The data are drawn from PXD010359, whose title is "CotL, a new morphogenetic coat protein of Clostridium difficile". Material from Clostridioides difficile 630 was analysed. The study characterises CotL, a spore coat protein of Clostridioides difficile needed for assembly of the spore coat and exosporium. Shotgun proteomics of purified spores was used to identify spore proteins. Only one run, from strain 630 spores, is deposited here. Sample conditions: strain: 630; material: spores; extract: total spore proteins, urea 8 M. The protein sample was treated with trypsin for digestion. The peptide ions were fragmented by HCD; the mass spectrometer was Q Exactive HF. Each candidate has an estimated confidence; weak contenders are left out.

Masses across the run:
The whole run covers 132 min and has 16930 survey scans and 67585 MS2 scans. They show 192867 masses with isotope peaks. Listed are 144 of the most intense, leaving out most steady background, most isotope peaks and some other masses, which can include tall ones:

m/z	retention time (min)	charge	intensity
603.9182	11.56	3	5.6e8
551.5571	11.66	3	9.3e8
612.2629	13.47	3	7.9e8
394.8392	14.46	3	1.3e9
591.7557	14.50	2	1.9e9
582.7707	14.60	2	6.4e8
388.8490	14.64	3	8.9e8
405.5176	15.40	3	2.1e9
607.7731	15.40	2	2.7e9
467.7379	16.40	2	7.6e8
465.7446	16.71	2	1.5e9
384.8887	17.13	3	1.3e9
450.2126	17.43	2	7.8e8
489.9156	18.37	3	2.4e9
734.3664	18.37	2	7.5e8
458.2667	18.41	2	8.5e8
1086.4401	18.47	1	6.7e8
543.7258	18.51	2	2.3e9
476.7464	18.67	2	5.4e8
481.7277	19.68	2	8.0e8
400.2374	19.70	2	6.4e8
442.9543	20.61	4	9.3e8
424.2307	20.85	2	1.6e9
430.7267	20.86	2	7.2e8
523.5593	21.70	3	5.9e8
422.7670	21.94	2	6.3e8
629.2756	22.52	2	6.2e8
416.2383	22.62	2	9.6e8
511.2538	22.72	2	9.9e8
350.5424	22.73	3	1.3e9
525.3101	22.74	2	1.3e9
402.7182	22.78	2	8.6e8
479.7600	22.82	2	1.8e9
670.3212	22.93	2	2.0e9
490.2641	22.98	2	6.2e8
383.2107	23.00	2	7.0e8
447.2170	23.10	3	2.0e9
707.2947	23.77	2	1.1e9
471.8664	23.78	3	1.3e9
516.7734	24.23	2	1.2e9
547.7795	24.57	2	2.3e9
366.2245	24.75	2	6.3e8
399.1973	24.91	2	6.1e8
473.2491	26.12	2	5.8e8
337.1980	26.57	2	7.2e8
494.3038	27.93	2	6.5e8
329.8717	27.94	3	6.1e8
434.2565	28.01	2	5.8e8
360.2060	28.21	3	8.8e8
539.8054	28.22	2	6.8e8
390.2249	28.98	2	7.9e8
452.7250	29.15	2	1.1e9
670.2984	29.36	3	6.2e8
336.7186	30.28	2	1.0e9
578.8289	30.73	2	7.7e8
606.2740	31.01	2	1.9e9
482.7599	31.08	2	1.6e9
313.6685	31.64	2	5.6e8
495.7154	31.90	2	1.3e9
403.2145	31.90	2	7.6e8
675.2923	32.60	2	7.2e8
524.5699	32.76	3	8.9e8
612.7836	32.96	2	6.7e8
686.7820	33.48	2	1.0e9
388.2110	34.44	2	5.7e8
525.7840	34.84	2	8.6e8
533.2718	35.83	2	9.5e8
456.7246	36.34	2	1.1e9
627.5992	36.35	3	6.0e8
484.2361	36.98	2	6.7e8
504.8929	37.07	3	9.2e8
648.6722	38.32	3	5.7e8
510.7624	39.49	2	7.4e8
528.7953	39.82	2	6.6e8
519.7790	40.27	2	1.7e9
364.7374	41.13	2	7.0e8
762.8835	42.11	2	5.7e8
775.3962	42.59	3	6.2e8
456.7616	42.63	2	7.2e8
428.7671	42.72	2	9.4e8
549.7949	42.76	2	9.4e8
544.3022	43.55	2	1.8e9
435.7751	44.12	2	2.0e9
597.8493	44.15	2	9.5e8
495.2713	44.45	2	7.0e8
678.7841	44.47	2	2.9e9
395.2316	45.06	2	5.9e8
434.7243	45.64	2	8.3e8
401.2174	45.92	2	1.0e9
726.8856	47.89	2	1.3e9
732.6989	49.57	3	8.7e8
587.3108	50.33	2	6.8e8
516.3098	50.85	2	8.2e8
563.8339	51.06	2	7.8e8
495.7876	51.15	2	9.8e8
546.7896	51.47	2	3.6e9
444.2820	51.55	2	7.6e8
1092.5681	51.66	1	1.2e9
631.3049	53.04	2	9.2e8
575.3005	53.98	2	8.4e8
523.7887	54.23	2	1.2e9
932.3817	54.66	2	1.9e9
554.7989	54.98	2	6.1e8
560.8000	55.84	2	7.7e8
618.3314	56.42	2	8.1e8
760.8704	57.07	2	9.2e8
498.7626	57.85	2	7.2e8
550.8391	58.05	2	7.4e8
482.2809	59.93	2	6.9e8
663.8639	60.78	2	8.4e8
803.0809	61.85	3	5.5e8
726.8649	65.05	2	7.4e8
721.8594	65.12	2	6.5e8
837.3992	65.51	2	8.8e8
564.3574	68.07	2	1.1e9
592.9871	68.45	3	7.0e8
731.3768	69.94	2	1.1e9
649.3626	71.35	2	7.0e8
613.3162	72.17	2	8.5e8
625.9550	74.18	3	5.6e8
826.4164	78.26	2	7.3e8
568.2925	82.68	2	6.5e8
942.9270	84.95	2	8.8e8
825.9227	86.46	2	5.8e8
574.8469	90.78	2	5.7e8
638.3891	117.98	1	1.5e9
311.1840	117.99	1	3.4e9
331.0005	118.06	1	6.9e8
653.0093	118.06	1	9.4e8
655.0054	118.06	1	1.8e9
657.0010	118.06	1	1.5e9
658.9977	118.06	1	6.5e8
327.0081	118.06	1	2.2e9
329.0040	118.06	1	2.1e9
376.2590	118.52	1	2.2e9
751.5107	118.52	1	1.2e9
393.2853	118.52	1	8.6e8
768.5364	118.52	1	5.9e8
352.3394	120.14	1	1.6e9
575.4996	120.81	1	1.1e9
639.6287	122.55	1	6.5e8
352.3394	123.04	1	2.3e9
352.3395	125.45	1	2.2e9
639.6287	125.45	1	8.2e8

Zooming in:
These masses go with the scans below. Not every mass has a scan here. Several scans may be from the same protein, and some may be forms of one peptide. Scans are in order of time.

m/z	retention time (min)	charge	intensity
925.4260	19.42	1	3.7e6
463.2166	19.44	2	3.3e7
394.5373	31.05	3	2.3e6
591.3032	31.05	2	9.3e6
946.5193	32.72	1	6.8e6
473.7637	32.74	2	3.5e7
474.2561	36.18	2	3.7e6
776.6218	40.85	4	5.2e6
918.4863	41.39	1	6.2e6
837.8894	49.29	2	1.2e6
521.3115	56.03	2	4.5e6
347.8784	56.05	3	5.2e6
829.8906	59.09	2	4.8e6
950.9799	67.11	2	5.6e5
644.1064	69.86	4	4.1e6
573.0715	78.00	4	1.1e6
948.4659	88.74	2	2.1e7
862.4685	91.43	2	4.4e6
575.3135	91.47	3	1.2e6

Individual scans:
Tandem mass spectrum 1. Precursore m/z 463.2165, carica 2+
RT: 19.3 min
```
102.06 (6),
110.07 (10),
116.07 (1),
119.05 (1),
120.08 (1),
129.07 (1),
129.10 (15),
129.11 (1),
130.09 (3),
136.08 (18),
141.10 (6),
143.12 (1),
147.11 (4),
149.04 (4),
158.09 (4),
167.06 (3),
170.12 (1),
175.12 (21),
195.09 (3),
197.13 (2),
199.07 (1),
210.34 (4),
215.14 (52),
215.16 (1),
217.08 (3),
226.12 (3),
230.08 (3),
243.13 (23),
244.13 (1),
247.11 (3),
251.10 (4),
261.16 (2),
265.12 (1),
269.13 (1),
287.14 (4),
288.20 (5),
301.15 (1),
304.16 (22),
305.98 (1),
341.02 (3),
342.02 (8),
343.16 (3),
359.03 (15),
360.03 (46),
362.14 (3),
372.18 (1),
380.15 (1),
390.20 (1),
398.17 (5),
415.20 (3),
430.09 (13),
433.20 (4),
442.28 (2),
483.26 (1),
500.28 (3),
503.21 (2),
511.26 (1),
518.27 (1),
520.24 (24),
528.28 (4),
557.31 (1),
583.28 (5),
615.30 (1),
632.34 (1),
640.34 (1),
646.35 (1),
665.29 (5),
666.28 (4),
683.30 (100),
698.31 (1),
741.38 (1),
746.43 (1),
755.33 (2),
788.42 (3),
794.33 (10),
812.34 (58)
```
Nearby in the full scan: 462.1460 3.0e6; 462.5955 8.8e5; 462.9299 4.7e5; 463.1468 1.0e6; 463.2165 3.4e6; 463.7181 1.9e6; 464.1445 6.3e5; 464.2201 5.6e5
Best candidate: IEYSEER
Match probability: 0.99
Runners-up: none close
From: Tetracycline resistance protein Tn5397 (tetM, Q188V1)
Fragment annotation: y1 (175.12), y2 (304.16), y3 (433.20), y4 (520.24), y5 (683.30), y6 (812.34), b2 (243.13), y1-NH3 (158.09), y2-NH3 (287.14), y3-H2O (415.20), y4-NH3 (503.21), y5-H2O (665.29), y5-NH3 (666.28), y6-H2O (794.33), y6-NH3^2 (398.17), a2 (215.14), int(SE-H2O) (199.07), int(SE) (217.08), int(YS) (251.10), E immonium (102.06), R immonium (129.11), Y immonium (136.08)

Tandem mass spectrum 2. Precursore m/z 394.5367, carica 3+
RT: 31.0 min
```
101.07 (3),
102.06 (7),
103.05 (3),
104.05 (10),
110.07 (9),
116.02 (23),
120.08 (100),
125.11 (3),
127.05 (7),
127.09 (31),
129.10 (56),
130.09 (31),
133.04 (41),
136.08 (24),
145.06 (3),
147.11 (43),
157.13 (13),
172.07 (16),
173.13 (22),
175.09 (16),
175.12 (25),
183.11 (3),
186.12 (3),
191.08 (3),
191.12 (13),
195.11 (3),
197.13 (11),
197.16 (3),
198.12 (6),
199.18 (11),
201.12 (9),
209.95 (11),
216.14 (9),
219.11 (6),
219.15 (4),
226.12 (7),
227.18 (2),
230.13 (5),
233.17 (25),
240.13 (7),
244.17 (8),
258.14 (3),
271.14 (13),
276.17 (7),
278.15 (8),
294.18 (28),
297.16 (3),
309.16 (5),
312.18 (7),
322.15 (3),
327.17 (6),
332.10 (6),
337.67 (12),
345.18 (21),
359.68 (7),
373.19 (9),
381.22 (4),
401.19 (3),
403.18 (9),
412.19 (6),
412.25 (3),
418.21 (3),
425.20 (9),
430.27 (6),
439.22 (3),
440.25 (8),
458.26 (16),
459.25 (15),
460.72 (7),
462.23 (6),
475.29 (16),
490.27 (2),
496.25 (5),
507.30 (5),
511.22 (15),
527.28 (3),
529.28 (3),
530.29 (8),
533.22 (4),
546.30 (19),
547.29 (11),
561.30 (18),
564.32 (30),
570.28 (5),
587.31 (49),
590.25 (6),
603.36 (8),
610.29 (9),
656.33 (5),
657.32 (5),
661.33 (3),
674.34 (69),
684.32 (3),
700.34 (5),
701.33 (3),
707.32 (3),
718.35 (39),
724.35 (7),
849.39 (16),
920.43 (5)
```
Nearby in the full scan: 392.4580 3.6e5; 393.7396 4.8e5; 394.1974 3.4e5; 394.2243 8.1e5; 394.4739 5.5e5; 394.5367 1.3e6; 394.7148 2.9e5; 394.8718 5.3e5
Best candidate: KSELC(+57.02)GNVFK
Match probability: 0.99
Runners-up: none close
From: Tetracycline resistance protein Tn5397 (tetM, Q188V1)
Fragment annotation: y1 (147.11), y2 (294.18), y3^2 (197.13), y4 (507.30), y5 (564.32), y6 (724.35), b2 (216.14), b3 (345.18), b4 (458.26), y1-H2O (129.10), y1-NH3 (130.09), y4-NH3 (490.27), y5-NH3 (547.29), y6-NH3 (707.32), b2-H2O (198.12), b3-H2O (327.17), b4-H2O (440.25), a4 (430.27), int(GNV) (271.14), int(C(+57.02)GN) (332.10), E immonium (102.06), F immonium (120.08), C(cam) immonium (133.04)

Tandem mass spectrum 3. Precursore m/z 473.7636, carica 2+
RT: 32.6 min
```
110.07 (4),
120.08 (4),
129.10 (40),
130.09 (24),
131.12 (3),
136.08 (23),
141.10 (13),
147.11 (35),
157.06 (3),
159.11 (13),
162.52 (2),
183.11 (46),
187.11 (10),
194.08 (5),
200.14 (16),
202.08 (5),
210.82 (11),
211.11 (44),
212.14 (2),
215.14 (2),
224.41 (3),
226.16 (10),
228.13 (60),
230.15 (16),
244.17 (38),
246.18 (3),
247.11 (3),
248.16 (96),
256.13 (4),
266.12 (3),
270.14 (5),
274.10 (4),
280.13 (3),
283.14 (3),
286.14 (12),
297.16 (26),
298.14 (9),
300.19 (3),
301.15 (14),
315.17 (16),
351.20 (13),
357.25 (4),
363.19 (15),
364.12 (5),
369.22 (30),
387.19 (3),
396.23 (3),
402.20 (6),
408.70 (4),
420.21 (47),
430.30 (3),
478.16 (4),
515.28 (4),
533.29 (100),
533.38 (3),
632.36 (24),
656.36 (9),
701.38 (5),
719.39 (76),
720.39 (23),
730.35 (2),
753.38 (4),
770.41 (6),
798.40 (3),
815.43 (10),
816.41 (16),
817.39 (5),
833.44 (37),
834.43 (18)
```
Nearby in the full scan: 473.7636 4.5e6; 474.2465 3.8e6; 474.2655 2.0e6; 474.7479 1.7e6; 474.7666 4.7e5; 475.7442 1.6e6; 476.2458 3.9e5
Best candidate: LNSVLGDTK
Match probability: 0.99
Runners-up: none close
From: Tetracycline resistance protein Tn5397 (tetM, Q188V1)
Fragment annotation: y1 (147.11), y2 (248.16), y3 (363.19), y4 (420.21), y5 (533.29), y6 (632.36), y7 (719.39), y8 (833.44), b2 (228.13), b3 (315.17), y1-H2O (129.10), y1-NH3 (130.09), y2-H2O (230.15), y4-H2O (402.20), y5-H2O (515.28), y7-H2O (701.38), y8-H2O (815.43), y8-NH3 (816.41), b2-NH3 (211.11), b3-H2O (297.16), b3-NH3 (298.14), b4-H2O (396.23), a2 (200.14), int(SV-CO) (159.11), int(SV) (187.11), int(NS) (202.08), int(GDT) (274.10), int(LGD) (286.14), int(SVL) (300.19), int(NSV) (301.15), int(LGDT) (387.19)

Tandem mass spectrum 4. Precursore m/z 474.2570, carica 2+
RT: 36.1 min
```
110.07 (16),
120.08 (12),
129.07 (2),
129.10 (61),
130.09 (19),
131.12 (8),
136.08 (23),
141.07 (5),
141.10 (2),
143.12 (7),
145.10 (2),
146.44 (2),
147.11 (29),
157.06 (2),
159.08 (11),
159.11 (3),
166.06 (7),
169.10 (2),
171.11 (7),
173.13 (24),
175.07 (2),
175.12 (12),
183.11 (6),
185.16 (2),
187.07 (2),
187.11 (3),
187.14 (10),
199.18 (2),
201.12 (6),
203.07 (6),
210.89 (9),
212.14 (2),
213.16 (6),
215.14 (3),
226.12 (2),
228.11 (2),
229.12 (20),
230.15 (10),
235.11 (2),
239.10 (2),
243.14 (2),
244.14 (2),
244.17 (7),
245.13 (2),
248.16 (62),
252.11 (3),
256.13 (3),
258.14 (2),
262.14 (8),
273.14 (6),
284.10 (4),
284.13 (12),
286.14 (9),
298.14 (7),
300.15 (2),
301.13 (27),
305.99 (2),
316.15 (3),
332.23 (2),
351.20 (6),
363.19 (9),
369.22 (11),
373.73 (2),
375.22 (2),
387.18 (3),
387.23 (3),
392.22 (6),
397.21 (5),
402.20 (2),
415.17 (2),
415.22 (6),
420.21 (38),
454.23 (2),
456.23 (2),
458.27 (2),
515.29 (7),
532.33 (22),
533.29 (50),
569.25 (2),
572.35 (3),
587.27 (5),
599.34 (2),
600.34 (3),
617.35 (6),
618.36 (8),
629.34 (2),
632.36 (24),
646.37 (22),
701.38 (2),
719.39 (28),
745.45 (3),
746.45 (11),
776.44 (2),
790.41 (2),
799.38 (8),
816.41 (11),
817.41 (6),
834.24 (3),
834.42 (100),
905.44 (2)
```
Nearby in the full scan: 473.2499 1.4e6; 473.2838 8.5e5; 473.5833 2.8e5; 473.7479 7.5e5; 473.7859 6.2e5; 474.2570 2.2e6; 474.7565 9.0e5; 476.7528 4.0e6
Relative to scan 3, the neutral mass is about 0.99 Da heavier. The peaks in common include scan 3's y1, y2, y3, y4, y5, y6 and y7. Shifted by that mass: that scan's b2 to 229.12, b3 to 316.15, y8 to 834.42.
Best candidate: LN(+0.98)SVLGDTK
Match probability: 0.99
Runners-up: none close
From: Tetracycline resistance protein Tn5397 (tetM, Q188V1)
Fragment annotation: y1 (147.11), y2 (248.16), y3 (363.19), y4 (420.21), y5 (533.29), y6 (632.36), y7 (719.39), y8 (834.42), b2 (229.12), b3 (316.15), b4 (415.22), y1-H2O (129.10), y1-NH3 (130.09), y2-H2O (230.15), y4-H2O (402.20), y5-H2O (515.29), y5-H2O^2 (258.14), y7-H2O (701.38), y8-H2O (816.41), b3-H2O (298.14), b4-H2O (397.21), a2 (201.12), int(LG-CO) (143.12), int(SV-CO) (159.11), int(SV-H2O) (169.10), int(LG) (171.11), int(N(+0.98)S-CO) (175.07), int(VL-CO) (185.16), int(SV) (187.11), int(N(+0.98)S) (203.07), int(VL) (213.16), int(LGD) (286.14)

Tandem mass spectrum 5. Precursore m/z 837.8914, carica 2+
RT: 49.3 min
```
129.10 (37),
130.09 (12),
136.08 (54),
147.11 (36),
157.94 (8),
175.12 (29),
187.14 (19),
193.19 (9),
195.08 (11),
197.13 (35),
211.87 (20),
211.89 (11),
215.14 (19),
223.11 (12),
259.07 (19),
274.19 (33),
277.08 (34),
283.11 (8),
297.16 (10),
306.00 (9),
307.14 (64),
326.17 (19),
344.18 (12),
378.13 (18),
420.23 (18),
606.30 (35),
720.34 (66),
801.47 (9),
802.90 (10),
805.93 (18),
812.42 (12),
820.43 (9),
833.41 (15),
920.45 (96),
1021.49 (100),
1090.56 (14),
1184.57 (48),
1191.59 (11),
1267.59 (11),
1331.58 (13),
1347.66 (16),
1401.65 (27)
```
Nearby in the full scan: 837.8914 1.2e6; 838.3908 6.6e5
Best candidate: ITEM(+15.99)YTSINGELC(+57.02)K
Match probability: 0.99
Runners-up: none close
From: Tetracycline resistance protein Tn5397 (tetM, Q188V1)
Fragment annotation: y1 (147.11), y2 (307.14), y3 (420.23), y5 (606.30), y6 (720.34), y7 (833.41), y8 (920.45), y9 (1021.49), y10 (1184.57), y11 (1331.58), b2 (215.14), b3 (344.18), y1-H2O (129.10), y1-NH3 (130.09), y11-CH4SO (1267.59), b2-H2O (197.13), b3-H2O (326.17), a2 (187.14), int(EM(+15.99)-H2O) (259.07), int(EM(+15.99)) (277.08), int(TEM(+15.99)) (378.13), Y immonium (136.08)

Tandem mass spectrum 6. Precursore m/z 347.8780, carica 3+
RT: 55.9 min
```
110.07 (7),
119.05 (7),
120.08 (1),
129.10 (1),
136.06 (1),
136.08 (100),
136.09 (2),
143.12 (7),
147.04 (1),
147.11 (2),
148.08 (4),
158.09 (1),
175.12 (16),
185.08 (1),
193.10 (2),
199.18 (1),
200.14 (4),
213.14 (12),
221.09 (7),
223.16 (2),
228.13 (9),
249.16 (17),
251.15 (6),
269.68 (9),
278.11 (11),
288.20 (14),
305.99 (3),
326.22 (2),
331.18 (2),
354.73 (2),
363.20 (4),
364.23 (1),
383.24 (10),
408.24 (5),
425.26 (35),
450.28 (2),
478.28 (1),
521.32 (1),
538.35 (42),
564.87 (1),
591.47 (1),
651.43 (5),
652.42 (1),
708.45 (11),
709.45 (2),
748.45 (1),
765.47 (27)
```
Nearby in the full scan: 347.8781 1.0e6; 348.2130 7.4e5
Best candidate: LYGGILHLR
Match probability: 0.99
Runners-up: none close
From: Tetracycline resistance protein Tn5397 (tetM, Q188V1)
Fragment annotation: y1 (175.12), y2 (288.20), y3 (425.26), y3^2 (213.14), y4 (538.35), y4^2 (269.68), y5 (651.43), y5^2 (326.22), y6 (708.45), y6^2 (354.73), y7 (765.47), y7^2 (383.24), y1-NH3 (158.09), y3-NH3 (408.24), y4-NH3 (521.32), y7-NH3 (748.45), a2 (249.16), int(YG-CO) (193.10), int(YG) (221.09), int(LH-CO) (223.16), int(GGI) (228.13), int(LH) (251.15), int(YGG) (278.11), int(ILH) (364.23), H immonium (110.07), Y immonium (136.08)

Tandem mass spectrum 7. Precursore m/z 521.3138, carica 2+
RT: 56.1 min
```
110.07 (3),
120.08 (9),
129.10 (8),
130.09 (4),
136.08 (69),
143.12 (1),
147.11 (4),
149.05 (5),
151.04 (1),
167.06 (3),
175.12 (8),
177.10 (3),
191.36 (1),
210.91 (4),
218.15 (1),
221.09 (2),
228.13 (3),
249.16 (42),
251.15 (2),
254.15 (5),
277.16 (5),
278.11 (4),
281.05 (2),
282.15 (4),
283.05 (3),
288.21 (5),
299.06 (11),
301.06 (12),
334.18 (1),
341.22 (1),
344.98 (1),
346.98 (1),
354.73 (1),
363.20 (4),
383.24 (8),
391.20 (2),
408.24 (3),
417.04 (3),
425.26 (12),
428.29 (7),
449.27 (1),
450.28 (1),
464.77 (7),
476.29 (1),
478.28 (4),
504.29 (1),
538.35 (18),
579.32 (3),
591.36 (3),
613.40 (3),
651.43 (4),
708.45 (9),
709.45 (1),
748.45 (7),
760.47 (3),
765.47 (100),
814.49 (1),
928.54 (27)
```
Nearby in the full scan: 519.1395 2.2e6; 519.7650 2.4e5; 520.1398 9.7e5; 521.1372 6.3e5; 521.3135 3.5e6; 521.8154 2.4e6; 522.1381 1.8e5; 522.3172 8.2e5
Same neutral mass as scan 6, at another charge and at about the same time. The peaks in common include that scan's y2, y3, y4, y5, y6, y6^2, y7 and y7^2.
Best candidate: LYGGILHLR
Match probability: 0.99
Runners-up: none close
From: Tetracycline resistance protein Tn5397 (tetM, Q188V1)
Fragment annotation: y1 (175.12), y2 (288.21), y3 (425.26), y4 (538.35), y5 (651.43), y6 (708.45), y6^2 (354.73), y7 (765.47), y7^2 (383.24), y8 (928.54), y8^2 (464.77), b2 (277.16), b3 (334.18), b4 (391.20), y3-NH3 (408.24), y7-NH3 (748.45), a2 (249.16), a4 (363.20), int(YG) (221.09), int(GGI) (228.13), int(LH) (251.15), int(YGG) (278.11), int(GGIL) (341.22), H immonium (110.07), Y immonium (136.08)

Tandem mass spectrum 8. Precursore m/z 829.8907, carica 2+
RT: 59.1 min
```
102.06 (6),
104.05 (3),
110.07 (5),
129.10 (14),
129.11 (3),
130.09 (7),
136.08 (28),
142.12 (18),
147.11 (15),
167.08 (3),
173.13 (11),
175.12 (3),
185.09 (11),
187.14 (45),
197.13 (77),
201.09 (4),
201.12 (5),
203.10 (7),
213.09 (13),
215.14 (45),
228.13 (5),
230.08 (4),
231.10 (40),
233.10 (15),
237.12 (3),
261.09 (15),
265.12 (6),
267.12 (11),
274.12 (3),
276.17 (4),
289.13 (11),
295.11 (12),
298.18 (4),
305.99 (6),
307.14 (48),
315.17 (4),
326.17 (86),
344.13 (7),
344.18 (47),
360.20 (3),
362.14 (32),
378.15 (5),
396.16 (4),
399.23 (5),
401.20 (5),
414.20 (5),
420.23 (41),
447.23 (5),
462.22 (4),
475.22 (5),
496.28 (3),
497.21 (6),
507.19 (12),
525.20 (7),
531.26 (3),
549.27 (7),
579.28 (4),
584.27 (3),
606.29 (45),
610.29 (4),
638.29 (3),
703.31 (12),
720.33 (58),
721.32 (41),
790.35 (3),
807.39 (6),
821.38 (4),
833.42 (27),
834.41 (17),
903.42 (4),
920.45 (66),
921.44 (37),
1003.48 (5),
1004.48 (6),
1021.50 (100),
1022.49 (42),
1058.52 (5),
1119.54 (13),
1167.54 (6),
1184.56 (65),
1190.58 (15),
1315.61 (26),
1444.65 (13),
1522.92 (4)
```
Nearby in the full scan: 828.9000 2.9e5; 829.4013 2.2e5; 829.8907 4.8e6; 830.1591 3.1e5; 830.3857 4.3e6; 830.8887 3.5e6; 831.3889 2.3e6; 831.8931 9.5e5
Compared with scan 5, this peptide measures about 16.00 Da lighter. Shared peaks include scan 5's y2, y3, y5, y6, y7, y8, y9 and y10. Moved by the same mass: scan 5's y11 to 1315.61.
Best candidate: ITEMYTSINGELC(+57.02)K
Match probability: 0.99
Runners-up: none close
From: Tetracycline resistance protein Tn5397 (tetM, Q188V1)
Fragment annotation: y1 (147.11), y2 (307.14), y3 (420.23), y4 (549.27), y5 (606.29), y6 (720.33), y7 (833.42), y8 (920.45), y9 (1021.50), y10 (1184.56), y11 (1315.61), y12 (1444.65), b2 (215.14), b3 (344.18), b4 (475.22), b5 (638.29), y1-H2O (129.10), y1-NH3 (130.09), y2-H2O (289.13), y4-H2O (531.26), y6-NH3 (703.31), y8-NH3 (903.42), y9-H2O (1003.48), y9-NH3 (1004.48), y10-NH3 (1167.54), y10-NH3^2 (584.27), b2-H2O (197.13), b3-H2O (326.17), b6-H2O (721.32), b8-H2O (921.44), a2 (187.14), a4 (447.23), a5 (610.29), parent-NH3^2 (821.38), int(SI-CO) (173.13), int(SI) (201.12), int(TE-CO) (203.10), int(TE-H2O) (213.09), int(IN) (228.13), int(TE) (231.10), int(EM-CO) (233.10), int(YT-CO) (237.12), int(EM) (261.09), int(YT) (265.12), int(MY-CO) (267.12), int(LC(+57.02)) (274.12), int(MY) (295.11), int(TEM) (362.14), int(MYT) (396.16), int(TEMY) (525.20), E immonium (102.06), M immonium (104.05), Y immonium (136.08)

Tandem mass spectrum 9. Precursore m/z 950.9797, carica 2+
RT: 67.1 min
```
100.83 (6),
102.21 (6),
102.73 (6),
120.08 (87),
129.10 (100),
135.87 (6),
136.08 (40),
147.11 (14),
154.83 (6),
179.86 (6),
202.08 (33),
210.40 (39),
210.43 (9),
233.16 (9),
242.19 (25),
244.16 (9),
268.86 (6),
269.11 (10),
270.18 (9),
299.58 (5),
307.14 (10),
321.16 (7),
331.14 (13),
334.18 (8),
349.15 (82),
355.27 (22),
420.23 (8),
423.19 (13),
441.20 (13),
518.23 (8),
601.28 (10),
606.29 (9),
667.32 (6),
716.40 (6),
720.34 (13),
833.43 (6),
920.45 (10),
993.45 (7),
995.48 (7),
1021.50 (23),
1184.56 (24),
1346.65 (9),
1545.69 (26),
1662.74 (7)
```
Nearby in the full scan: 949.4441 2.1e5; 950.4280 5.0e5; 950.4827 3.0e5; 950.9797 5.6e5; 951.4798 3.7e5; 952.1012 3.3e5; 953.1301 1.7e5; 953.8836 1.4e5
Best candidate: IKITEMYTSINGELC(+57.02)K as its M+1 isotope
Match probability: 0.99
Runners-up: none close
From: Tetracycline resistance protein Tn5397 (tetM, Q188V1)
Fragment annotation: y1 (147.11), y2 (307.14), y3 (420.23), y5 (606.29), y6 (720.34), y7 (833.43), y8 (920.45), y9 (1021.50), y10 (1184.56), y13 (1545.69), b2 (242.19), b3 (355.27), b6 (716.40), y1-H2O (129.10), Y immonium (136.08)

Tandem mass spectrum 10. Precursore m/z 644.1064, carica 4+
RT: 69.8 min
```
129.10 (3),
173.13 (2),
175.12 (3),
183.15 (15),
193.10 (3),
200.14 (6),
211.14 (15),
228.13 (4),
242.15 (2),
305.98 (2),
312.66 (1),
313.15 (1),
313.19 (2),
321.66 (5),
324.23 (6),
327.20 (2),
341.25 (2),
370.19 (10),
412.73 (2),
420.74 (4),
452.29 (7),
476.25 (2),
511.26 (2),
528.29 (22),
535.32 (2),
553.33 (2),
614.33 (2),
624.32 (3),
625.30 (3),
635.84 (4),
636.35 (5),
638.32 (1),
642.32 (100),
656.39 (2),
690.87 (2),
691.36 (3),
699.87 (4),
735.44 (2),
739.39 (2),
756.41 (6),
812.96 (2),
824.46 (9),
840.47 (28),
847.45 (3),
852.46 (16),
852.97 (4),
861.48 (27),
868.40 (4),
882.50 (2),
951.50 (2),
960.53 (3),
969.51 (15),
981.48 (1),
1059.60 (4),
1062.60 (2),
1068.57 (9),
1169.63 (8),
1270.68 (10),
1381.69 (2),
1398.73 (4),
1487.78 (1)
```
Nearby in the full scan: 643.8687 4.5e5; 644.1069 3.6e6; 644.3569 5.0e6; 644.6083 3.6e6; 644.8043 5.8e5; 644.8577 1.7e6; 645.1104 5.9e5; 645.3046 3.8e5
Best candidate: ERIENPLPLLQTTVEPSKPQQR
Match probability: 0.99
Runners-up: none close
From: Tetracycline resistance protein Tn5397 (tetM, Q188V1)
Fragment annotation: y1 (175.12), y5 (656.39), y7 (840.47), y7^2 (420.74), y8 (969.51), y9 (1068.57), y10 (1169.63), y11 (1270.68), y11^2 (635.84), y12 (1398.73), y12^2 (699.87), y13^2 (756.41), y14^2 (812.96), y15^2 (861.48), b5 (642.32), b5^2 (321.66), b6^2 (370.19), b7 (852.46), b9 (1062.60), y8-H2O (951.50), y8-H2O^2 (476.25), y12-H2O^2 (690.87), y12-NH3^2 (691.36), y15-NH3^2 (852.97), b5-H2O (624.32), b5-NH3 (625.30), b5-H2O^2 (312.66), b5-NH3^2 (313.15), a5 (614.33), a7 (824.46), int(PL-CO) (183.15), int(PL) (211.14), int(LQ) (242.15), int(PSK) (313.19), int(LPL) (324.23), int(PLLQ) (452.29), int(PLLQT) (553.33)
Looks chimeric with: NIVLTLNDSGLK, charge 2, m/z 643.87; its peaks: b2 (228.13), b3 (327.20), y8 (847.45), y9 (960.53), y10 (1059.60)

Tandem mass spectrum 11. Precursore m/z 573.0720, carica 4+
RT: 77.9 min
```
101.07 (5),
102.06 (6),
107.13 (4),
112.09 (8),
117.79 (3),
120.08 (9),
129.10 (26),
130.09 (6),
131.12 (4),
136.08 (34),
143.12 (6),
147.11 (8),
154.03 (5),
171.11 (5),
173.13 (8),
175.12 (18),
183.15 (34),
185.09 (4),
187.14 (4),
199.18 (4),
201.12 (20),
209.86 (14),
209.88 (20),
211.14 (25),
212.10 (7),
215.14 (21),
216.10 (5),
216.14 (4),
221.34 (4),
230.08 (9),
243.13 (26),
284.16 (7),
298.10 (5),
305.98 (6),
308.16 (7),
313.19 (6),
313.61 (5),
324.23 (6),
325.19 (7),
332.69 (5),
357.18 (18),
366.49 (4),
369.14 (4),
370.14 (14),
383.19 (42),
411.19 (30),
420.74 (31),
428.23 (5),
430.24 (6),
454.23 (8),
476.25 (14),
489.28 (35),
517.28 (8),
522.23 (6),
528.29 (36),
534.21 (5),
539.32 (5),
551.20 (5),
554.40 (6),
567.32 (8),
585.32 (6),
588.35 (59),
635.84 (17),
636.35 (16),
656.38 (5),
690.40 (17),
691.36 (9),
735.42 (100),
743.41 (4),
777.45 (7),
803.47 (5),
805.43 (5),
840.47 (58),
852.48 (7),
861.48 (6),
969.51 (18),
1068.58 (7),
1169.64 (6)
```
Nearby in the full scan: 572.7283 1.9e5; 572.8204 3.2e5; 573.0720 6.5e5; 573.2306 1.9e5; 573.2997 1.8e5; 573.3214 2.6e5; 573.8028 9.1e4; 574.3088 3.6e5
Best candidate: IENPLPLLQTTVEPSKPQQR as its M+1 isotope
Match probability: 0.99
Runners-up: none close
From: Tetracycline resistance protein Tn5397 (tetM, Q188V1)
Fragment annotation: y1 (175.12), y4 (528.29), y5 (656.38), y6 (743.41), y7 (840.47), y7^2 (420.74), y8 (969.51), y9 (1068.58), y10 (1169.64), y10^2 (585.32), y11^2 (635.84), y15^2 (861.48), b2 (243.13), b3 (357.18), b4 (454.23), b5 (567.32), b7 (777.45), y8-H2O^2 (476.25), y12-NH3^2 (691.36), y15-H2O^2 (852.48), a2 (215.14), int(PSK) (313.19), int(LPL) (324.23), int(NPL) (325.19), Q immonium (101.07), E immonium (102.06), R-NH3 immonium (112.09)

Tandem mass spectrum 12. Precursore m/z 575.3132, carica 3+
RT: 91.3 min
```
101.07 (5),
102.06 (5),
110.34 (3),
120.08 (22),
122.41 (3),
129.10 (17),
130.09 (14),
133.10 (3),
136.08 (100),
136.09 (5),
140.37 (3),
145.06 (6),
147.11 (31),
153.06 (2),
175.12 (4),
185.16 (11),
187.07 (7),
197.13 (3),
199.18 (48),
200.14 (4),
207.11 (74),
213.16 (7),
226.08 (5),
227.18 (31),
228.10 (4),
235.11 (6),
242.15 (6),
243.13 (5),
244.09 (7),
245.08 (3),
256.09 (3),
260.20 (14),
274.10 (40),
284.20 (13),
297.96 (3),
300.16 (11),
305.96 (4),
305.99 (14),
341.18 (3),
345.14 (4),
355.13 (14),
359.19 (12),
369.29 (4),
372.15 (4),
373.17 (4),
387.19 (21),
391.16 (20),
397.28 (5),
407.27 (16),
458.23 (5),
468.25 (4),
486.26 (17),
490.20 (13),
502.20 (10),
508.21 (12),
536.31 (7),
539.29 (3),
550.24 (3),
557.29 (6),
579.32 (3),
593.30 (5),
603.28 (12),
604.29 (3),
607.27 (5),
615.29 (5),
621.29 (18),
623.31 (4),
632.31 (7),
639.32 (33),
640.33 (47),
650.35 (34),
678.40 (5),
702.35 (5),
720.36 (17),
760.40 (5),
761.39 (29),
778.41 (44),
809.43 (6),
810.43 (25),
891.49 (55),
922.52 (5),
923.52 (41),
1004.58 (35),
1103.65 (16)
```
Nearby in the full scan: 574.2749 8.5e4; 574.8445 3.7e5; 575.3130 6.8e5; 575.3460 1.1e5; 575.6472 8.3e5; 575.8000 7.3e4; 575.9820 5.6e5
Best candidate: AYSGEIVILQNEFLK
Match probability: 0.99
Runners-up: none close
From: Tetracycline resistance protein Tn5397 (tetM, Q188V1)
Fragment annotation: y1 (147.11), y2 (260.20), y3 (407.27), y4 (536.31), y5 (650.35), y6 (778.41), y7 (891.49), y8 (1004.58), y9 (1103.65), b2 (235.11), b5 (508.21), b6 (621.29), b7 (720.36), y1-H2O (129.10), y1-NH3 (130.09), y6-H2O (760.40), y6-NH3 (761.39), b5-H2O (490.20), b6-H2O (603.28), b7-H2O (702.35), a2 (207.11), int(SG) (145.06), int(IV-CO) (185.16), int(GE) (187.07), int(IV) (213.16), int(NE-H2O) (226.08), int(LQ) (242.15), int(EI) (243.13), int(NE) (244.09), int(SGE-H2O) (256.09), int(SGE) (274.10), int(GEI) (300.16), int(QNE) (372.15), int(SGEI) (387.19), int(NEF) (391.16), Q immonium (101.07), E immonium (102.06), F immonium (120.08), Y immonium (136.08)
Looks chimeric with: ILLGIPFYGR, charge 2, m/z 574.85; its peaks: y1 (175.12), b2 (227.18), b4 (397.28), y5 (639.32), y7 (809.43), y8 (922.52)

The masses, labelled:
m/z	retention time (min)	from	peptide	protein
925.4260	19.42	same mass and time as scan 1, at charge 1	IEYSEER	tetM
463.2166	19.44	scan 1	IEYSEER	tetM
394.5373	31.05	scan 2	KSELC(+57.02)GNVFK	tetM
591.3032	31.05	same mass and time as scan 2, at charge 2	KSELC(+57.02)GNVFK	tetM
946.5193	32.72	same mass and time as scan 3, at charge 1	LNSVLGDTK	tetM
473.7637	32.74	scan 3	LNSVLGDTK	tetM
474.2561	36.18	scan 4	LN(+0.98)SVLGDTK	tetM
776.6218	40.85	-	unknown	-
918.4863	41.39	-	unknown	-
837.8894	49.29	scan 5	ITEM(+15.99)YTSINGELC(+57.02)K	tetM
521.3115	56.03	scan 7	LYGGILHLR	tetM
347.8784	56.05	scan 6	LYGGILHLR	tetM
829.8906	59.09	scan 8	ITEMYTSINGELC(+57.02)K	tetM
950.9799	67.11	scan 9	IKITEMYTSINGELC(+57.02)K as its M+1 isotope	tetM
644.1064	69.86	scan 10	ERIENPLPLLQTTVEPSKPQQR	tetM
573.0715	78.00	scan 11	IENPLPLLQTTVEPSKPQQR as its M+1 isotope	tetM
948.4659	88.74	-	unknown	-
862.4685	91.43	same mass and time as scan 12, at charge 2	AYSGEIVILQNEFLK	tetM
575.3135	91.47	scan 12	AYSGEIVILQNEFLK	tetM

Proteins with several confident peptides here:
- Scans 1, 2, 3, 4, 5, 6, 7, 8, 9, 10, 11 and 12: 9 peptides of Tetracycline resistance protein Tn5397 (tetM, Q188V1). These scans cover residues 246-262, 270-278, 289-304, 308-331 and 337-358 of its 639 residues.